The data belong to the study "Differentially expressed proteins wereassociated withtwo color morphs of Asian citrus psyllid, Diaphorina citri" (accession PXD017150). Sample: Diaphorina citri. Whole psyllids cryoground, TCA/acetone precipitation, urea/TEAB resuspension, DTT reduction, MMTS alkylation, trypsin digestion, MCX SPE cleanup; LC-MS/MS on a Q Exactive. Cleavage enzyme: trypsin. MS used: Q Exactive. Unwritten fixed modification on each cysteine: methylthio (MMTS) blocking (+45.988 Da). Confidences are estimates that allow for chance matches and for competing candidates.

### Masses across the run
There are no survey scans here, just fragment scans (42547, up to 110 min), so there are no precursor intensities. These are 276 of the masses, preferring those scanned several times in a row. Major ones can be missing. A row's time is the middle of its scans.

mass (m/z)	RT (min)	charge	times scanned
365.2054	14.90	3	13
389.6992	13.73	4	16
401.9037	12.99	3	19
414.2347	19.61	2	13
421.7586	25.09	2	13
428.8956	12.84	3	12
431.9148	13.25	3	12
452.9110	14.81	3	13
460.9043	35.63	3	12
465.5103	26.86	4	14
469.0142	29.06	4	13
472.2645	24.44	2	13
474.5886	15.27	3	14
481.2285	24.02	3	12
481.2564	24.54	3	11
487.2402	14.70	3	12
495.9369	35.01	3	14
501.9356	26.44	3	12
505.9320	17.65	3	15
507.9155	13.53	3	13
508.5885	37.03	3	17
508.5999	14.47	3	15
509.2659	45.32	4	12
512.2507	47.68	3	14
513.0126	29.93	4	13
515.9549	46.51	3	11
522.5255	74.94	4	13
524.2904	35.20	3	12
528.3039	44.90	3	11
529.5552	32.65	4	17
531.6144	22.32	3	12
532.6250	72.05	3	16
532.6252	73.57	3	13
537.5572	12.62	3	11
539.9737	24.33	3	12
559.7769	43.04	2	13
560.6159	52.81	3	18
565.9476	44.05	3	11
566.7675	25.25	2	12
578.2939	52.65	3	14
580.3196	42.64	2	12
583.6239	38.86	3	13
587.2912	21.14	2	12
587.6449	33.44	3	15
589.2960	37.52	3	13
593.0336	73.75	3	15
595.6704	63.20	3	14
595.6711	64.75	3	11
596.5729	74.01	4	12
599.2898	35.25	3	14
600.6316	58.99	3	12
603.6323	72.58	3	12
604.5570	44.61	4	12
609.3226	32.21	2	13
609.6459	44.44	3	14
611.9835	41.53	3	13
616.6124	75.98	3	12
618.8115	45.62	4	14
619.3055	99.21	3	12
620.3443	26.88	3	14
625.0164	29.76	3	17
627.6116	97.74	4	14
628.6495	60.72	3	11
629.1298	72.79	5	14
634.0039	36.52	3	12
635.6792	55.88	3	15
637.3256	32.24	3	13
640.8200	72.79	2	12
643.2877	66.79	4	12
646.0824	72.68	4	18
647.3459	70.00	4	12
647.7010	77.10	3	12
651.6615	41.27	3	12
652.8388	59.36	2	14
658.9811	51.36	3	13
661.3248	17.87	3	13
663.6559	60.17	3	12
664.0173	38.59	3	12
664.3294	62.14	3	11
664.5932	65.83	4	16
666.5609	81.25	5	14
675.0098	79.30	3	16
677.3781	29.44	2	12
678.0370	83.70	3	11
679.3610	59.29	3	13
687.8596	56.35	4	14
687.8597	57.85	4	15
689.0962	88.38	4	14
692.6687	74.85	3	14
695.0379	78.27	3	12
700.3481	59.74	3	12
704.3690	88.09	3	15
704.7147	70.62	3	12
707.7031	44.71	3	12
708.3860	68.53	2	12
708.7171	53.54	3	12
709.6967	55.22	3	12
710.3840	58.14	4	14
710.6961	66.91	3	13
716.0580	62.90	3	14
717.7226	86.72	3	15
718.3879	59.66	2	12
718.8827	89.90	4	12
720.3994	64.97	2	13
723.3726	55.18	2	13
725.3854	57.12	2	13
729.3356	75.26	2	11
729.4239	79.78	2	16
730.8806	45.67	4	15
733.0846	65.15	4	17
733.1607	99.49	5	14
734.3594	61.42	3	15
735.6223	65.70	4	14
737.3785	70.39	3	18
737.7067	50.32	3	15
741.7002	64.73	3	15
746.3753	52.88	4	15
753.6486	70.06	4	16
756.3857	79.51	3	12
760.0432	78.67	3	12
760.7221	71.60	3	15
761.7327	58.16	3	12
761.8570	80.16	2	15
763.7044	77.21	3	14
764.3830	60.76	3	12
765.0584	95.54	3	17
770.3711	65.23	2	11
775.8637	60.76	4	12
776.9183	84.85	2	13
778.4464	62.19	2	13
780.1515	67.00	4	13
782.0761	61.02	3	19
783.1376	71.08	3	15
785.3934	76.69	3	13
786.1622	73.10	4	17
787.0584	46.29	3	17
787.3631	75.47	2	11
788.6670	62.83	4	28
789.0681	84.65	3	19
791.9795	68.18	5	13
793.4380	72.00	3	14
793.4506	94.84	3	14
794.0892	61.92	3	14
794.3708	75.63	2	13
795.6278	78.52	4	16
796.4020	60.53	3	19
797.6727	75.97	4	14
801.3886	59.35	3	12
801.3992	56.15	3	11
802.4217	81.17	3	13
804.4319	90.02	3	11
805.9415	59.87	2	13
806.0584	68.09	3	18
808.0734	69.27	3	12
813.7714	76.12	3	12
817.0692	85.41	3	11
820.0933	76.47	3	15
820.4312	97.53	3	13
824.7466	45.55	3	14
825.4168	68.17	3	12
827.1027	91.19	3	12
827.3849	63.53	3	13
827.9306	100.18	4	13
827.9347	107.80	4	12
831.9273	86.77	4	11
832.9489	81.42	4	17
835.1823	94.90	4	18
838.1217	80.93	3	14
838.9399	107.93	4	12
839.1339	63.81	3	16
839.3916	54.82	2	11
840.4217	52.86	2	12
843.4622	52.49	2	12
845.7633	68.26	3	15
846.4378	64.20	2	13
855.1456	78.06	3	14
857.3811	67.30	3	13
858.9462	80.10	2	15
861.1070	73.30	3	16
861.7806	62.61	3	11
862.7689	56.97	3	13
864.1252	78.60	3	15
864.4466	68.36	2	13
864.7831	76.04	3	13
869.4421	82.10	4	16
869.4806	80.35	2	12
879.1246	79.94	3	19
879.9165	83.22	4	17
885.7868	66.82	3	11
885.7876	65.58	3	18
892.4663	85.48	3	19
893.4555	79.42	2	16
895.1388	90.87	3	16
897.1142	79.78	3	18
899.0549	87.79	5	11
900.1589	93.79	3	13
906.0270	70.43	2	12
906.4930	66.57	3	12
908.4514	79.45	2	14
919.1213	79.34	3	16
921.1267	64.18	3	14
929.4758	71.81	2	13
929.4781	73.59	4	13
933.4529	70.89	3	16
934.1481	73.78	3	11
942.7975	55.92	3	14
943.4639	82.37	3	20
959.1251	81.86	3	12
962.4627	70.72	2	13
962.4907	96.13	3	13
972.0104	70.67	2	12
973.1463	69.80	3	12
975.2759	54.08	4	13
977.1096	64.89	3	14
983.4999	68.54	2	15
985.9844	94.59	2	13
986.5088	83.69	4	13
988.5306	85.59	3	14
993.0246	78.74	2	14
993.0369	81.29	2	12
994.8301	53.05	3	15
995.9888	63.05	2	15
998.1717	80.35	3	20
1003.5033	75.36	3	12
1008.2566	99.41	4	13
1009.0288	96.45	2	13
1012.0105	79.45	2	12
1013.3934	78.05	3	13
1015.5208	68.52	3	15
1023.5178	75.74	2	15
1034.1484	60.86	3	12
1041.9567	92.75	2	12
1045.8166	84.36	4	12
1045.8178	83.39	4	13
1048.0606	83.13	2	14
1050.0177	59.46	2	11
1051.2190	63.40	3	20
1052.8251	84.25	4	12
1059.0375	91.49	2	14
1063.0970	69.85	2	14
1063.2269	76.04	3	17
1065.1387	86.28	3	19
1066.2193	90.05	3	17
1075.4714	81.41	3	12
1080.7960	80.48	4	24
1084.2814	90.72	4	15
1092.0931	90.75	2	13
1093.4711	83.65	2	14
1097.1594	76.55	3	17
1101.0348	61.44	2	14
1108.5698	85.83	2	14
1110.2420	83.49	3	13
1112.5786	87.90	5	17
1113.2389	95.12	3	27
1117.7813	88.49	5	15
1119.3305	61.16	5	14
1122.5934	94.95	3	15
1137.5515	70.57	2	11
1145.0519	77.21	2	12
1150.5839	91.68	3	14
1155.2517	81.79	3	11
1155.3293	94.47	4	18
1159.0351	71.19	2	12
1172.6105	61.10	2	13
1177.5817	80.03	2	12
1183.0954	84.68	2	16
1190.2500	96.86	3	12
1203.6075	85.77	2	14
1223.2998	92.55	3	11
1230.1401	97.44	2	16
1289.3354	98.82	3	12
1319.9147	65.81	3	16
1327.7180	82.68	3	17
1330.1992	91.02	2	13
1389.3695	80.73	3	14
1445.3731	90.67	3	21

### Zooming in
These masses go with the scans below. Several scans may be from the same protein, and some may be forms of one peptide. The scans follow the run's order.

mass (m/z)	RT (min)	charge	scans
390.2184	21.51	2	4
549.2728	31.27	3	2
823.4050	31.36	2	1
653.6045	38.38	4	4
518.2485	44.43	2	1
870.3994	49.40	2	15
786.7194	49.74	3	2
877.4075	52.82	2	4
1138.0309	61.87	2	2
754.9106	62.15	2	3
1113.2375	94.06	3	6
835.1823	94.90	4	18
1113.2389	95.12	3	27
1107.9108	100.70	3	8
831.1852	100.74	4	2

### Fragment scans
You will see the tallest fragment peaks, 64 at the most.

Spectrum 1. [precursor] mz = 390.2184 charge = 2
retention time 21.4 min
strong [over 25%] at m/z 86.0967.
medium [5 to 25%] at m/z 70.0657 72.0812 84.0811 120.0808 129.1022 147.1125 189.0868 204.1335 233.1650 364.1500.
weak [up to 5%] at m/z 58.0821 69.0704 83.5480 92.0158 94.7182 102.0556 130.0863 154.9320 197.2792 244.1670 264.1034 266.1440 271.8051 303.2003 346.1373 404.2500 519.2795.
Annotation: 147.1125 = y1 | 204.1335 = y2 | 303.2003 = y3 | 404.2500 = y4 | 519.2795 = y5 | 129.1022 = y1-H2O | 130.0863 = y1-NH3 | 233.1650 = a2 | 346.1373 = internal FDT-H2O | 364.1500 = internal FDT | 72.0812 = imm. V | 84.0811 = imm. K-NH3 | 86.0967 = imm. L/I | 120.0808 = imm. F
Peptide matches:
* IFDTVGK | high

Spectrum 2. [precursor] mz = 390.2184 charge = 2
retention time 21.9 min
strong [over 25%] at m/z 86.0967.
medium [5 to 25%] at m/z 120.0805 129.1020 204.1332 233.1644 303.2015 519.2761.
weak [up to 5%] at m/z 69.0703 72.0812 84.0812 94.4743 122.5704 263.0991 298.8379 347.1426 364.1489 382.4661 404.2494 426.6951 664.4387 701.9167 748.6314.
Same precursor as scan 1. Recurring here: that scan's y2, y3, y4 and y5.
Annotation: 204.1332 = y2 | 303.2015 = y3 | 404.2494 = y4 | 519.2761 = y5 | 129.1020 = y1-H2O | 233.1644 = a2 | 364.1489 = internal FDT | 72.0812 = imm. V | 84.0812 = imm. K-NH3 | 86.0967 = imm. L/I | 120.0805 = imm. F
Peptide matches:
* IFDTVGK | high

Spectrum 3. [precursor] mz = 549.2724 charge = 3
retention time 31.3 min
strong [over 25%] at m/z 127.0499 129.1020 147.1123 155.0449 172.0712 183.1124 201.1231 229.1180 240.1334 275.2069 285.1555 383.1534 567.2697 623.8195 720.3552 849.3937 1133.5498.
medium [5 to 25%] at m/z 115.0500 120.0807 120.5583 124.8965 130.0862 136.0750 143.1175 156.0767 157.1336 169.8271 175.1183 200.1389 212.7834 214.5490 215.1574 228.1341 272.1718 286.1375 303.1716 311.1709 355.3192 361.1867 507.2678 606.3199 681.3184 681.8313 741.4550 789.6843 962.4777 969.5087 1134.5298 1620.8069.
Annotation: 147.1123 = y1 | 275.2069 = y2 | 606.3199 = y5 | 720.3552 = y6 | 849.3937 = y7 | 962.4777 = y8 | 1133.5498 = y10 | 567.2697 = y10^2 | 623.8195 = y11^2 | 681.3184 = y12^2 | 172.0712 = b2 | 285.1555 = b3 | 129.1020 = y1-H2O | 130.0862 = y1-NH3 | 155.0449 = b2-NH3 | 383.1534 = b4-NH3 | 200.1389 = internal NL-CO | 201.1231 = internal LD-CO | 228.1341 = internal NL | 229.1180 = internal LD | 286.1375 = internal DLG
Peptide matches:
* GNLDLGNLENESDKK | high

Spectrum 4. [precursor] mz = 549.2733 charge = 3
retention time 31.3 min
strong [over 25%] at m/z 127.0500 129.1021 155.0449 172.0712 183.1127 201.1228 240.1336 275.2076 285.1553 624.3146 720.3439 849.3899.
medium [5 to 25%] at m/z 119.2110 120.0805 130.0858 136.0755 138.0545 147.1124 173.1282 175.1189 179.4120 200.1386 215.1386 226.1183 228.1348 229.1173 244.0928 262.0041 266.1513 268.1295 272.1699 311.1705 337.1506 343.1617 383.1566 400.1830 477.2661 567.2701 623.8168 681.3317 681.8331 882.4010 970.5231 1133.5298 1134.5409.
Same precursor as scan 3 and at about the same time. Shared peaks include that scan's y1, y2, y6, y7, y10, y10^2, y11^2 and y12^2.
Annotation: 147.1124 = y1 | 275.2076 = y2 | 477.2661 = y4 | 720.3439 = y6 | 849.3899 = y7 | 1133.5298 = y10 | 567.2701 = y10^2 | 623.8168 = y11^2 | 681.3317 = y12^2 | 172.0712 = b2 | 285.1553 = b3 | 400.1830 = b4 | 129.1021 = y1-H2O | 130.0858 = y1-NH3 | 155.0449 = b2-NH3 | 268.1295 = b3-NH3 | 383.1566 = b4-NH3 | 200.1386 = internal NL-CO | 201.1228 = internal LD-CO | 228.1348 = internal NL | 229.1173 = internal LD | 244.0928 = internal EN | 343.1617 = internal NLD | 681.8331 = y12^2+i | 1134.5409 = y10+i
Peptide matches:
* GNLDLGNLENESDKK | high

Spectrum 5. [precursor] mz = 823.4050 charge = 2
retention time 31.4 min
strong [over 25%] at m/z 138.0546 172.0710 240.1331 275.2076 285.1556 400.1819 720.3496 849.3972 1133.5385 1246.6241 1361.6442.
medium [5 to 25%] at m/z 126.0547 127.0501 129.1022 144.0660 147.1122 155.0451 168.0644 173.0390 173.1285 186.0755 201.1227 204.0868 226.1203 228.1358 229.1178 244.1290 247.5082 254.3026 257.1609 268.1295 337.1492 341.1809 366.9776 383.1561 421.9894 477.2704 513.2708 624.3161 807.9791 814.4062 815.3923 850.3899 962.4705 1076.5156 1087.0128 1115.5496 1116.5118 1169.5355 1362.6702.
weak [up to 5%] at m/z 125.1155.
The same neutral mass as scan 3, at another charge and at about the same time. The peaks in common include that scan's b2, b3, y1, y2, y6, y7, y8 and y10.
Annotation: 147.1122 = y1 | 275.2076 = y2 | 477.2704 = y4 | 720.3496 = y6 | 849.3972 = y7 | 962.4705 = y8 | 1076.5156 = y9 | 1133.5385 = y10 | 1246.6241 = y11 | 1361.6442 = y12 | 172.0710 = b2 | 285.1556 = b3 | 400.1819 = b4 | 513.2708 = b5 | 1169.5355 = b11 | 129.1022 = y1-H2O | 1115.5496 = y10-H2O | 1116.5118 = y10-NH3 | 155.0451 = b2-NH3 | 268.1295 = b3-NH3 | 383.1561 = b4-NH3 | 257.1609 = a3 | 814.4062 = p-H2O^2 | 201.1227 = internal LD-CO | 228.1358 = internal NL | 229.1178 = internal LD | 244.1290 = internal DK
Peptide matches:
* GNLDLGNLENESDKK | high

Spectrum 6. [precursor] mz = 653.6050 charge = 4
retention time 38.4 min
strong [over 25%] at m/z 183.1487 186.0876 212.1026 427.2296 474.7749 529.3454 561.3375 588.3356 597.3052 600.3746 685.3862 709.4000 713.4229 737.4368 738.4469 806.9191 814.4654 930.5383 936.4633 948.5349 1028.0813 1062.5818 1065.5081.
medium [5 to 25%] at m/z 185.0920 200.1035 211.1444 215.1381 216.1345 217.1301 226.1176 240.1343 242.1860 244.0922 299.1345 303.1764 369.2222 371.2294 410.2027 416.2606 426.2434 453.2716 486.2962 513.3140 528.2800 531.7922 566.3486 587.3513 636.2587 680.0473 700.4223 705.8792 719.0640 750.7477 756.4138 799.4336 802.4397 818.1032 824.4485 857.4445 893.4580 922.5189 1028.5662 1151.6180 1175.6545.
Annotation: 303.1764 = y2 | 416.2606 = y3 | 529.3454 = y4 | 600.3746 = y5 | 737.4368 = y6 | 369.2222 = y6^2 | 426.2434 = y7^2 | 948.5349 = y8 | 474.7749 = y8^2 | 1062.5818 = y9 | 531.7922 = y9^2 | 1175.6545 = y10 | 588.3356 = y10^2 | 709.4000 = y12^2 | 814.4654 = y14^2 | 685.3862 = y18^3 | 719.0640 = y19^3 | 200.1035 = b3 | 299.1345 = internal PNS | 427.2296 = internal PNSK | 453.2716 = internal PILE
Peptide matches:
* AAGQETPNSKPILEINPNHALIQR | high

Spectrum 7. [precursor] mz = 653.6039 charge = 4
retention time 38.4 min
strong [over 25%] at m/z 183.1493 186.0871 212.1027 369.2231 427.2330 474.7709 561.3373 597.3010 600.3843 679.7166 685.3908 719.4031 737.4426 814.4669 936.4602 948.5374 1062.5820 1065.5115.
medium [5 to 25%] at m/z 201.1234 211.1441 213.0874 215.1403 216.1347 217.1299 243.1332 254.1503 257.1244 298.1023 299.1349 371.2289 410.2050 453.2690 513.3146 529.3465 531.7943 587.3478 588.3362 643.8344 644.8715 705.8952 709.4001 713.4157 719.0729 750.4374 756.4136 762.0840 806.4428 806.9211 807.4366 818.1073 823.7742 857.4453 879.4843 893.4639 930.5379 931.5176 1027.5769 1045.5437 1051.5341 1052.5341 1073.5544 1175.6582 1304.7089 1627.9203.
Same precursor as scan 6 and at about the same time. The peaks in common include that scan's y9, y9^2, y10, y10^2, y12^2, y14^2, y18^3 and y19^3.
Annotation: 529.3465 = y4 | 600.3843 = y5 | 737.4426 = y6 | 369.2231 = y6^2 | 948.5374 = y8 | 474.7709 = y8^2 | 1062.5820 = y9 | 531.7943 = y9^2 | 1175.6582 = y10 | 588.3362 = y10^2 | 1304.7089 = y11 | 709.4001 = y12^2 | 1627.9203 = y14 | 814.4669 = y14^2 | 1027.5769 = y18^2 | 685.3908 = y18^3 | 719.0729 = y19^3 | 762.0840 = y20^3 | 823.7742 = y22^3 | 931.5176 = y8-NH3 | 1045.5437 = y9-NH3 | 183.1493 = internal PI-CO | 186.0871 = internal GQ | 211.1441 = internal PI | 212.1027 = internal PN | 215.1403 = internal LE-CO | 216.1347 = internal SK | 243.1332 = internal LE | 257.1244 = internal AGQ | 299.1349 = internal PNS | 427.2330 = internal PNSK | 453.2690 = internal PILE
Peptide matches:
* AAGQETPNSKPILEINPNHALIQR | high

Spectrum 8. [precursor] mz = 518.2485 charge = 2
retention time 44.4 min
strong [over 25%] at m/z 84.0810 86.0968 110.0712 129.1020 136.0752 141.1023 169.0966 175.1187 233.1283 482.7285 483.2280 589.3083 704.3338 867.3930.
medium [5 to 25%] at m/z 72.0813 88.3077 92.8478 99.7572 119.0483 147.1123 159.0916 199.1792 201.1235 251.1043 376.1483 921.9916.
Annotation: 175.1187 = y1 | 589.3083 = y4 | 704.3338 = y5 | 867.3930 = y6 | 482.7285 = y7^2 | 169.0966 = b2 | 141.1023 = a2 | 376.1483 = internal PYD | 86.0968 = imm. L/I | 136.0752 = imm. Y | 159.0916 = imm. W
Peptide matches:
* APYDLWDR | high

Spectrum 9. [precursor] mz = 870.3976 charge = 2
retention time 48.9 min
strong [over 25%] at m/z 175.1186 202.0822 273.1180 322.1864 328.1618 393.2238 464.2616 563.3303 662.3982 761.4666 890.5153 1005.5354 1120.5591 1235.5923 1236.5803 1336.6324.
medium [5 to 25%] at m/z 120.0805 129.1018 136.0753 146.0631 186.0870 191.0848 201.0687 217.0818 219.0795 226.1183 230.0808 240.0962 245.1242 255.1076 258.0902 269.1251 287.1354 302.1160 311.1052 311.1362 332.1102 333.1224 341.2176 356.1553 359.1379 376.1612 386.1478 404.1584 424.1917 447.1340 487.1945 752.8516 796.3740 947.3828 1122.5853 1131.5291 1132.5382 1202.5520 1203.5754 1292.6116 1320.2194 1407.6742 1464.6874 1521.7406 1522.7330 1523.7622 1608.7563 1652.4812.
Annotation: 175.1186 = y1 | 322.1864 = y2 | 393.2238 = y3 | 464.2616 = y4 | 563.3303 = y5 | 662.3982 = y6 | 761.4666 = y7 | 890.5153 = y8 | 1005.5354 = y9 | 1120.5591 = y10 | 1235.5923 = y11 | 1336.6324 = y12 | 1407.6742 = y13 | 1464.6874 = y14 | 1608.7563 = y16 | 219.0795 = b2 | 333.1224 = b4 | 404.1584 = b5 | 752.8516 = y15-NH3^2 | 201.0687 = b2-H2O | 258.0902 = b3-H2O | 386.1478 = b5-H2O | 487.1945 = b6-H2O | 191.0848 = a2 | 186.0870 = internal GGA | 202.0822 = internal SGG | 217.0818 = internal TD | 273.1180 = internal SGGA | 287.1354 = internal GGAT | 332.1102 = internal TDD | 341.2176 = internal VVAA | 447.1340 = internal TDDD | 120.0805 = imm. F
Peptide matches:
* MSGGATDDDEVVVAAFR | high

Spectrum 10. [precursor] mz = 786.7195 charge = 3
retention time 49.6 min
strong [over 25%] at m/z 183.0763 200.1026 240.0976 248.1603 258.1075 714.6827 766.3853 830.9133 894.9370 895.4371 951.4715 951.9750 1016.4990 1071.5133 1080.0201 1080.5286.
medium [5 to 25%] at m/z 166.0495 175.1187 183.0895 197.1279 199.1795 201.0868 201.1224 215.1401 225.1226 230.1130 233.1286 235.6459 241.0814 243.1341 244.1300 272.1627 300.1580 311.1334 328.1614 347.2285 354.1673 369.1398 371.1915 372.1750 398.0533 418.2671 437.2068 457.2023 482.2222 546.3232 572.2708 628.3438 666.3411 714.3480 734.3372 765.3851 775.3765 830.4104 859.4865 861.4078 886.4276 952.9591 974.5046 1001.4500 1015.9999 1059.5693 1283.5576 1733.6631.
Annotation: -
Peptide matches: unidentified

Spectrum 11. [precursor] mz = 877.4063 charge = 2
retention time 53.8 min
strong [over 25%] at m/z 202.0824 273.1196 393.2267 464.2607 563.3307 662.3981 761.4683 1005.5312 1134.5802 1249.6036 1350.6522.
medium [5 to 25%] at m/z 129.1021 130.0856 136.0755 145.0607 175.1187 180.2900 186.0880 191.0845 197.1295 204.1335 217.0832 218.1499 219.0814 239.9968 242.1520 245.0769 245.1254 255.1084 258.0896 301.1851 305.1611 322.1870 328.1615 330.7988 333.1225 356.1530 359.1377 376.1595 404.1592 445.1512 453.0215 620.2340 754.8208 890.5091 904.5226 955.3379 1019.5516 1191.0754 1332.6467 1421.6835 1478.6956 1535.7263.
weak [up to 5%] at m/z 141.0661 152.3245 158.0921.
Annotation: -
Peptide matches: unassigned

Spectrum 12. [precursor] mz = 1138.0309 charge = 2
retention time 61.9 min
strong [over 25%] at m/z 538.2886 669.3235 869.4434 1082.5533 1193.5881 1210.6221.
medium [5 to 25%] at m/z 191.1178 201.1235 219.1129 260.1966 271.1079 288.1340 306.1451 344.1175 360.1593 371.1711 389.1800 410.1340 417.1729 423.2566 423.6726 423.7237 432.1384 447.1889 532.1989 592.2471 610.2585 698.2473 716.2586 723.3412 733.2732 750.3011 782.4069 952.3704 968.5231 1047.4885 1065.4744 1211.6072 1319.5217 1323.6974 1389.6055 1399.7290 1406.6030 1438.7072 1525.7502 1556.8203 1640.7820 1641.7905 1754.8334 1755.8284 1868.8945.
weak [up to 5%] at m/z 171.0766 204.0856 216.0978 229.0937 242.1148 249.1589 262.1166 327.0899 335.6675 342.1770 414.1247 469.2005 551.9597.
Annotation: 260.1966 = y2 | 423.2566 = y3 | 538.2886 = y4 | 669.3235 = y5 | 782.4069 = y6 | 869.4434 = y7 | 968.5231 = y8 | 1082.5533 = y9 | 1210.6221 = y10 | 1323.6974 = y11 | 1438.7072 = y12 | 1525.7502 = y13 | 1640.7820 = y14 | 1754.8334 = y15 | 1868.8945 = y16 | 219.1129 = b2 | 306.1451 = b3 | 750.3011 = b7 | 952.3704 = b9 | 1406.6030 = b13 | 1193.5881 = y10-NH3 | 288.1340 = b3-H2O | 389.1800 = b4-H2O | 733.2732 = b7-NH3 | 1389.6055 = b13-NH3 | 191.1178 = a2 | 201.1235 = internal SL | 216.0978 = internal TN | 229.0937 = internal NN | 342.1770 = internal QNV | 344.1175 = internal NND | 360.1593 = internal LMD | 417.1729 = internal STNN | 432.1384 = internal NDSD | 447.1889 = internal SLMD | 1641.7905 = y14+i | 1755.8284 = y15+i
Peptide matches:
* FASTNNDSDIQNVSLMDYIK | high

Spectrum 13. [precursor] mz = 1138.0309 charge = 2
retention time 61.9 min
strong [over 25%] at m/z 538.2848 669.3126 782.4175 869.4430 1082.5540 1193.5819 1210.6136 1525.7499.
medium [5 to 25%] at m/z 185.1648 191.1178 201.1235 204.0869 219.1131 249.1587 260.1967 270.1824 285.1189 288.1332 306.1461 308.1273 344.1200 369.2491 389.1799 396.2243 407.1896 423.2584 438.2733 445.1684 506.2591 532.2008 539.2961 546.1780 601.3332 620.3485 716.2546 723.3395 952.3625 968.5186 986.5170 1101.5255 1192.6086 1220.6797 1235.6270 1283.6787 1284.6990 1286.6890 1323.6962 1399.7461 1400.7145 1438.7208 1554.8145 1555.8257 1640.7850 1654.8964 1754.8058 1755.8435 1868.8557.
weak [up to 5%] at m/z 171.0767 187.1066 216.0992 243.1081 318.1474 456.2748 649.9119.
The same precursor as scan 12 and at about the same time. Shared peaks include that scan's y9, y10, y11, y12, y13, y14, y15 and y16.
Annotation: 260.1967 = y2 | 423.2584 = y3 | 538.2848 = y4 | 782.4175 = y6 | 869.4430 = y7 | 968.5186 = y8 | 1082.5540 = y9 | 1210.6136 = y10 | 1323.6962 = y11 | 1438.7208 = y12 | 1525.7499 = y13 | 1640.7850 = y14 | 1754.8058 = y15 | 1868.8557 = y16 | 219.1131 = b2 | 306.1461 = b3 | 407.1896 = b4 | 952.3625 = b9 | 1192.6086 = y10-H2O | 1193.5819 = y10-NH3 | 288.1332 = b3-H2O | 389.1799 = b4-H2O | 191.1178 = a2 | 187.1066 = internal VS | 201.1235 = internal SL | 216.0992 = internal TN | 243.1081 = internal QN | 344.1200 = internal NND | 445.1684 = internal TNND
Peptide matches:
* FASTNNDSDIQNVSLMDYIK | high

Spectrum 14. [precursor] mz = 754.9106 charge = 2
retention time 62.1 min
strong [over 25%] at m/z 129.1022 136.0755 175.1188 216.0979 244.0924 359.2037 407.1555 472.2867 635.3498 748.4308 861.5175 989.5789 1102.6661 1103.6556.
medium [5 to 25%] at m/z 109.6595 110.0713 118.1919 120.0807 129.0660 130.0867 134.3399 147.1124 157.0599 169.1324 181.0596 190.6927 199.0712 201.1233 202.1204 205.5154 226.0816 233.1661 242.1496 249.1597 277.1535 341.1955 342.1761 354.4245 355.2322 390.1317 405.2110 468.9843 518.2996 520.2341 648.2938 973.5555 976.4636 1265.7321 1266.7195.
Annotation: 175.1188 = y1 | 359.2037 = y3 | 472.2867 = y4 | 635.3498 = y5 | 748.4308 = y6 | 861.5175 = y7 | 989.5789 = y8 | 1102.6661 = y9 | 1265.7321 = y10 | 244.0924 = b2 | 407.1555 = b3 | 520.2341 = b4 | 648.2938 = b5 | 341.1955 = y3-H2O | 342.1761 = y3-NH3 | 226.0816 = b2-H2O | 390.1317 = b3-NH3 | 216.0979 = a2 | 242.1496 = internal IQ | 249.1597 = internal YI-CO | 277.1535 = internal YI | 355.2322 = internal IQL | 405.2110 = internal YIQ | 518.2996 = internal YIQL | 136.0755 = imm. Y
Peptide matches:
* NEYIQLLYIPSR | high

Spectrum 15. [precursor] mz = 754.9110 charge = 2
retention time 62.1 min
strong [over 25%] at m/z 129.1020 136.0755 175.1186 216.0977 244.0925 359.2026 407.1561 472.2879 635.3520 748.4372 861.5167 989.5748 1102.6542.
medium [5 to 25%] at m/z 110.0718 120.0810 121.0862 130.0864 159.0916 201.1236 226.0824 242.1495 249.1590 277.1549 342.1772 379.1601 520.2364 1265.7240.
Same precursor as scan 14 and at about the same time. Shared peaks include that scan's y3, y4, y5, y6, y7, y8, y9 and y10.
Annotation: 175.1186 = y1 | 359.2026 = y3 | 472.2879 = y4 | 635.3520 = y5 | 748.4372 = y6 | 861.5167 = y7 | 989.5748 = y8 | 1102.6542 = y9 | 1265.7240 = y10 | 244.0925 = b2 | 407.1561 = b3 | 520.2364 = b4 | 342.1772 = y3-NH3 | 226.0824 = b2-H2O | 216.0977 = a2 | 379.1601 = a3 | 242.1495 = internal IQ | 249.1590 = internal YI-CO | 277.1549 = internal YI | 136.0755 = imm. Y
Peptide matches:
* NEYIQLLYIPSR | high

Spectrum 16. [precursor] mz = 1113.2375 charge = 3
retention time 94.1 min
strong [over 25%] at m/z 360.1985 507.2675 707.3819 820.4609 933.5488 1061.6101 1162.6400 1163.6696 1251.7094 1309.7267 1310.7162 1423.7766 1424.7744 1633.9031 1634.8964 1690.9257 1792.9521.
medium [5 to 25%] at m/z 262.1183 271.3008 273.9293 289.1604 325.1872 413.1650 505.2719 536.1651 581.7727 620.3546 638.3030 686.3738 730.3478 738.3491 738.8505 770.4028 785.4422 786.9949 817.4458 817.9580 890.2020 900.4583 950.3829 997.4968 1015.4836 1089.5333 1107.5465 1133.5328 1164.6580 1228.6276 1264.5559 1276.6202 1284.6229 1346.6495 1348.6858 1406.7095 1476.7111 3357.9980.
Annotation: 289.1604 = y2 | 360.1985 = y3 | 507.2675 = y4 | 620.3546 = y5 | 707.3819 = y6 | 820.4609 = y7 | 933.5488 = y8 | 1061.6101 = y9 | 1162.6400 = y10 | 1309.7267 = y11 | 1423.7766 = y12 | 1633.9031 = y14 | 817.4458 = y14^2 | 1690.9257 = y15 | 686.3738 = b6 | 785.4422 = b7 | 900.4583 = b8 | 1015.4836 = b9 | 581.7727 = b10^2 | 638.3030 = b11^2 | 1346.6495 = b12 | 738.3491 = b13^2 | 997.4968 = b9-H2O | 1107.5465 = p-NH3^3 | 262.1183 = internal NF | 325.1872 = internal PIN | 738.8505 = b13^2+i | 1424.7744 = y12+i | 1634.8964 = y14+i
Peptide matches:
* LVTDKEVDDM(ox)LAEATGPINFTQLLSLFANR | high

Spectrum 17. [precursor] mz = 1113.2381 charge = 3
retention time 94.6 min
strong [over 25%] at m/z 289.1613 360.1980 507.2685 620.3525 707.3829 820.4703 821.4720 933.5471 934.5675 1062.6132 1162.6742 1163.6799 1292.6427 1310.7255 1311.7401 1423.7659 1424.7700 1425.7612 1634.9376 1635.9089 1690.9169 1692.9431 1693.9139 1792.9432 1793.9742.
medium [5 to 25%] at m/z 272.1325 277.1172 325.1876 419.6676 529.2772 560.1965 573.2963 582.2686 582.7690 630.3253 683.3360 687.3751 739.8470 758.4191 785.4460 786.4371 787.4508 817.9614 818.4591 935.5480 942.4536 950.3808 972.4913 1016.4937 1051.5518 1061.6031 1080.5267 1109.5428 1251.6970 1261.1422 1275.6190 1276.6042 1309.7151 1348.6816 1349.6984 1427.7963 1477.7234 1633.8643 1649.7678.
Same precursor as scan 16. The peaks in common include that scan's y5, y6, y7, y8, y9, y11, y12 and y15.
Annotation: 289.1613 = y2 | 360.1980 = y3 | 507.2685 = y4 | 620.3525 = y5 | 707.3829 = y6 | 820.4703 = y7 | 933.5471 = y8 | 1061.6031 = y9 | 1162.6742 = y10 | 1309.7151 = y11 | 1423.7659 = y12 | 1690.9169 = y15 | 785.4460 = b7 | 1275.6190 = b11 | 272.1325 = y2-NH3 | 325.1876 = internal PIN | 821.4720 = y7+i | 1062.6132 = y9+i | 1163.6799 = y10+i
Peptide matches:
* LVTDKEVDDM(ox)LAEATGPINFTQLLSLFANR | fairly high

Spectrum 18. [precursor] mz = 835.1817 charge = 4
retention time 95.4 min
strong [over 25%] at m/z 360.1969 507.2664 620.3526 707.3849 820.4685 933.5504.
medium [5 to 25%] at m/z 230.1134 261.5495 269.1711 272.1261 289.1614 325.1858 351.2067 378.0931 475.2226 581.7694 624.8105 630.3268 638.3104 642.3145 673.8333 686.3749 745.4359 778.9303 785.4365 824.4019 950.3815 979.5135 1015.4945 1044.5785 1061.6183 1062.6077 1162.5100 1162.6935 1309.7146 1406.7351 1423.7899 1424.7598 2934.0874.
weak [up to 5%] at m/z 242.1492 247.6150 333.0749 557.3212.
Same neutral mass as scan 17, in a different charge state. The peaks in common include that scan's y4, y5, y6, y7, y8, y9, y11 and y12.
Annotation: 289.1614 = y2 | 360.1969 = y3 | 507.2664 = y4 | 620.3526 = y5 | 707.3849 = y6 | 820.4685 = y7 | 933.5504 = y8 | 1061.6183 = y9 | 1309.7146 = y11 | 1423.7899 = y12 | 557.3212 = b5 | 686.3749 = b6 | 785.4365 = b7 | 1015.4945 = b9 | 1162.5100 = b10 | 581.7694 = b10^2 | 638.3104 = b11^2 | 673.8333 = b12^2 | 824.4019 = b15^2 | 1044.5785 = y9-NH3 | 1406.7351 = y12-NH3 | 230.1134 = internal TQ | 242.1492 = internal QL | 272.1261 = internal AEA | 325.1858 = internal PIN
Peptide matches:
* LVTDKEVDDM(ox)LAEATGPINFTQLLSLFANR | high

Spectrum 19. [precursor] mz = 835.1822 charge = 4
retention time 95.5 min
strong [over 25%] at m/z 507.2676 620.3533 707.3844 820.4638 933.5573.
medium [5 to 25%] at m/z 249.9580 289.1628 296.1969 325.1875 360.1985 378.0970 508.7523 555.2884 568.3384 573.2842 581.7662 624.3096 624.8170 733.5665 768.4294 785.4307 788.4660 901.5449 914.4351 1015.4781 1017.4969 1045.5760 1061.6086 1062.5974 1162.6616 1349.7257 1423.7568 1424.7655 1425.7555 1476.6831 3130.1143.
Same precursor as scan 18 and at about the same time. The peaks in common include that scan's y2, y3, y4, y5, y6, y7, y8 and y9.
Annotation: 289.1628 = y2 | 360.1985 = y3 | 507.2676 = y4 | 620.3533 = y5 | 707.3844 = y6 | 820.4638 = y7 | 933.5573 = y8 | 1061.6086 = y9 | 1162.6616 = y10 | 1423.7568 = y12 | 785.4307 = b7 | 1015.4781 = b9 | 581.7662 = b10^2 | 296.1969 = b3-H2O | 325.1875 = internal PIN | 378.0970 = internal DDM(ox) | 1424.7655 = y12+i
Peptide matches:
* LVTDKEVDDM(ox)LAEATGPINFTQLLSLFANR | fairly high

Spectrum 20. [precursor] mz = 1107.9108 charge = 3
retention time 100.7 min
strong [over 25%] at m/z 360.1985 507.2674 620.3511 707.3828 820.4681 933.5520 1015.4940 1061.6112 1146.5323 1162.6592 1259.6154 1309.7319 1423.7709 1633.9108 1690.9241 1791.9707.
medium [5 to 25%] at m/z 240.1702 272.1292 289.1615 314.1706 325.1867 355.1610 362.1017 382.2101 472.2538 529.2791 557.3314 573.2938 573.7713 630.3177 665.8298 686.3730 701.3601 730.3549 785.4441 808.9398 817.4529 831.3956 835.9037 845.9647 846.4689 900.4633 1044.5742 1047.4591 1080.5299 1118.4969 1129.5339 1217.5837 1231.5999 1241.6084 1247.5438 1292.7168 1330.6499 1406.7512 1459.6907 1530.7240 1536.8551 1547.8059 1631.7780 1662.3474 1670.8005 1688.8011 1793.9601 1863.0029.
Against scan 16, the neutral mass is about 15.98 Da lighter. Recurring here: scan 16's y8, y9, y10, y11, y12, y14, y14^2 and y15. Shifted by that mass, divided by the ion's charge: scan 16's b10^2 to 573.7713, b11^2 to 630.3177, b12 to 1330.6499, b13^2 to 730.3549.
Annotation: 289.1615 = y2 | 360.1985 = y3 | 507.2674 = y4 | 620.3511 = y5 | 707.3828 = y6 | 820.4681 = y7 | 933.5520 = y8 | 1061.6112 = y9 | 1162.6592 = y10 | 1309.7319 = y11 | 1423.7709 = y12 | 1536.8551 = y13 | 1633.9108 = y14 | 817.4529 = y14^2 | 1690.9241 = y15 | 845.9647 = y15^2 | 1791.9707 = y16 | 1863.0029 = y17 | 557.3314 = b5 | 686.3730 = b6 | 785.4441 = b7 | 900.4633 = b8 | 1015.4940 = b9 | 1146.5323 = b10 | 573.7713 = b10^2 | 1259.6154 = b11 | 630.3177 = b11^2 | 1330.6499 = b12 | 665.8298 = b12^2 | 1459.6907 = b13 | 730.3549 = b13^2 | 1530.7240 = b14 | 1631.7780 = b15 | 1688.8011 = b16 | 1080.5299 = b20^2 | 1044.5742 = y9-NH3 | 1406.7512 = y12-NH3 | 808.9398 = y14-NH3^2 | 1241.6084 = b11-H2O | 1670.8005 = b16-H2O | 835.9037 = b16-H2O^2 | 314.1706 = internal LAE | 325.1867 = internal PIN | 362.1017 = internal DDM | 382.2101 = internal GPIN | 472.2538 = internal PINF | 701.3601 = internal PINFTQ | 846.4689 = y15^2+i
Peptide matches:
* LVTDKEVDDMLAEATGPINFTQLLSLFANR | high

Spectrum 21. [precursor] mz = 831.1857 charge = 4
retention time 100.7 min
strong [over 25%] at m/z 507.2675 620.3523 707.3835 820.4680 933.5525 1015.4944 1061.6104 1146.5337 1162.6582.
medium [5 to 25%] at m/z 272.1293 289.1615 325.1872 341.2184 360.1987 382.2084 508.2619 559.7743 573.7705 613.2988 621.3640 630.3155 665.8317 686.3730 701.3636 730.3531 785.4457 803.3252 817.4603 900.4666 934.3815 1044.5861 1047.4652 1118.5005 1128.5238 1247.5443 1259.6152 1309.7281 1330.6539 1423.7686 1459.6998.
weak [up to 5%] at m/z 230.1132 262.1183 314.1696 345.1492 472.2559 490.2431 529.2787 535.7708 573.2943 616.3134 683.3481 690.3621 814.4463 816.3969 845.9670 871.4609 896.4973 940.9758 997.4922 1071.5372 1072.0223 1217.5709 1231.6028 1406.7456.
The same neutral mass as scan 20, at another charge and at about the same time. Recurring here: scan 20's y7, y8, y9, y10, y11, y12, y14^2 and y15^2.
Annotation: 289.1615 = y2 | 360.1987 = y3 | 507.2675 = y4 | 620.3523 = y5 | 707.3835 = y6 | 820.4680 = y7 | 933.5525 = y8 | 1061.6104 = y9 | 1162.6582 = y10 | 1309.7281 = y11 | 1423.7686 = y12 | 817.4603 = y14^2 | 845.9670 = y15^2 | 896.4973 = y16^2 | 686.3730 = b6 | 785.4457 = b7 | 900.4666 = b8 | 1015.4944 = b9 | 1146.5337 = b10 | 573.7705 = b10^2 | 1259.6152 = b11 | 630.3155 = b11^2 | 1330.6539 = b12 | 665.8317 = b12^2 | 1459.6998 = b13 | 730.3531 = b13^2 | 816.3969 = b15^2 | 490.2431 = y4-NH3 | 690.3621 = y6-NH3 | 1044.5861 = y9-NH3 | 1406.7456 = y12-NH3 | 997.4922 = b9-H2O | 1128.5238 = b10-H2O | 940.9758 = b18-H2O^2 | 1072.0223 = b20-NH3^2 | 230.1132 = internal TQ | 262.1183 = internal NF | 314.1696 = internal LAE | 325.1872 = internal PIN | 382.2084 = internal GPIN | 472.2559 = internal PINF | 701.3636 = internal PINFTQ
Peptide matches:
* LVTDKEVDDMLAEATGPINFTQLLSLFANR | high

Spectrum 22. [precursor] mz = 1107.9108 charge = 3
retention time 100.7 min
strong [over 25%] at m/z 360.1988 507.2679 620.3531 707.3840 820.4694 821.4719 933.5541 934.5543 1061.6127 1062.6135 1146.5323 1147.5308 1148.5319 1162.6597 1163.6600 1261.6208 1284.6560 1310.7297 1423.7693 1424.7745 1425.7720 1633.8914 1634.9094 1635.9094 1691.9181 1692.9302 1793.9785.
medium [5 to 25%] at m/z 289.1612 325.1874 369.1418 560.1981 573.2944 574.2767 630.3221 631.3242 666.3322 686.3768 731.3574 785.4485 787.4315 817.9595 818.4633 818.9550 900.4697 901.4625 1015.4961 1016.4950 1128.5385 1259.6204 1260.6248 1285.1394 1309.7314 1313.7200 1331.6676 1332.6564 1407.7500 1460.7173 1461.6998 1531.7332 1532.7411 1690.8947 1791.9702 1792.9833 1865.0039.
Same precursor as scan 20 and at about the same time. Shared peaks include scan 20's y6, y7, y8, y9, y10, y11, y12 and y16.
Annotation: 289.1612 = y2 | 360.1988 = y3 | 507.2679 = y4 | 620.3531 = y5 | 707.3840 = y6 | 820.4694 = y7 | 933.5541 = y8 | 1061.6127 = y9 | 1162.6597 = y10 | 1309.7314 = y11 | 1423.7693 = y12 | 1791.9702 = y16 | 686.3768 = b6 | 785.4485 = b7 | 900.4697 = b8 | 1015.4961 = b9 | 1146.5323 = b10 | 1259.6204 = b11 | 1260.6248 = y23-NH3^2 | 325.1874 = internal PIN | 934.5543 = y8+i | 1016.4950 = b9+i | 1062.6135 = y9+i | 1147.5308 = b10+i | 1148.5319 = b10+2i | 1792.9833 = y16+i | 1793.9785 = y16+2i
Peptide matches:
* LVTDKEVDDMLAEATGPINFTQLLSLFANR | high

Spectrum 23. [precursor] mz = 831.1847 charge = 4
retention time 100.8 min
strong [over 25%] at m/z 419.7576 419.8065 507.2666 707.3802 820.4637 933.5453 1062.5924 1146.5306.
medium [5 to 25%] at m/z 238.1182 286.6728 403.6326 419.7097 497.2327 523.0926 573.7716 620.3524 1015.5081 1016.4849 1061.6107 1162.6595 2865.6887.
The same neutral mass as scan 20, at another charge and at about the same time. Recurring here: scan 20's b10^2, y4, y5, y6, y7, y8, y9 and y10.
Annotation: 507.2666 = y4 | 620.3524 = y5 | 707.3802 = y6 | 820.4637 = y7 | 933.5453 = y8 | 1061.6107 = y9 | 1162.6595 = y10 | 1015.5081 = b9 | 1146.5306 = b10 | 573.7716 = b10^2
Peptide matches:
* LVTDKEVDDMLAEATGPINFTQLLSLFANR | fairly high

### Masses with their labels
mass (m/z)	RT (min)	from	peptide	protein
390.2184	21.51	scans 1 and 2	IFDTVGK	Myosin regulatory light chain 2 (A0A3Q0J580)
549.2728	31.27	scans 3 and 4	GNLDLGNLENESDKK	Heat shock protein 83 (A0A1S3D9T9)
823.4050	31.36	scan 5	GNLDLGNLENESDKK	Heat shock protein 83 (A0A1S3D9T9)
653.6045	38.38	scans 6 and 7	AAGQETPNSKPILEINPNHALIQR	Heat shock protein 83 (A0A1S3D9T9)
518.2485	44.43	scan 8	APYDLWDR	Heat shock protein 83 (A0A1S3D9T9)
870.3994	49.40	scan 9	MSGGATDDDEVVVAAFR	Myosin regulatory light chain 2 (A0A3Q0J580)
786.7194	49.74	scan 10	unassigned	-
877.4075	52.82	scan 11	unassigned	-
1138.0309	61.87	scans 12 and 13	FASTNNDSDIQNVSLMDYIK	Heat shock protein 83 (A0A1S3D9T9)
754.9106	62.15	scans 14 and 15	NEYIQLLYIPSR	Heat shock protein 83 (A0A1S3D9T9)
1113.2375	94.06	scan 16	LVTDKEVDDM(ox)LAEATGPINFTQLLSLFANR	Myosin regulatory light chain 2 (A0A3Q0J580)
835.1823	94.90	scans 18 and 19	LVTDKEVDDM(ox)LAEATGPINFTQLLSLFANR	Myosin regulatory light chain 2 (A0A3Q0J580)
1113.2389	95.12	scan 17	LVTDKEVDDM(ox)LAEATGPINFTQLLSLFANR	Myosin regulatory light chain 2 (A0A3Q0J580)
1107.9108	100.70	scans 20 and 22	LVTDKEVDDMLAEATGPINFTQLLSLFANR	Myosin regulatory light chain 2 (A0A3Q0J580)
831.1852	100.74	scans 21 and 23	LVTDKEVDDMLAEATGPINFTQLLSLFANR	Myosin regulatory light chain 2 (A0A3Q0J580)

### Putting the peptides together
- Scans 1, 2, 9, 16, 17, 18, 19, 20, 21, 22 and 23: 3 peptides of Myosin regulatory light chain 2 (LOC103515034, A0A3Q0J580). These scans cover residues 17-70 of its 131 residues.
- Scans 3, 4, 5, 6, 7, 8, 12, 13, 14 and 15: 5 peptides of Heat shock protein 83 (LOC103514323, A0A1S3D9T9). These scans cover residues 286-305, 420-439, 504-518 and 575-598 of its 642 residues.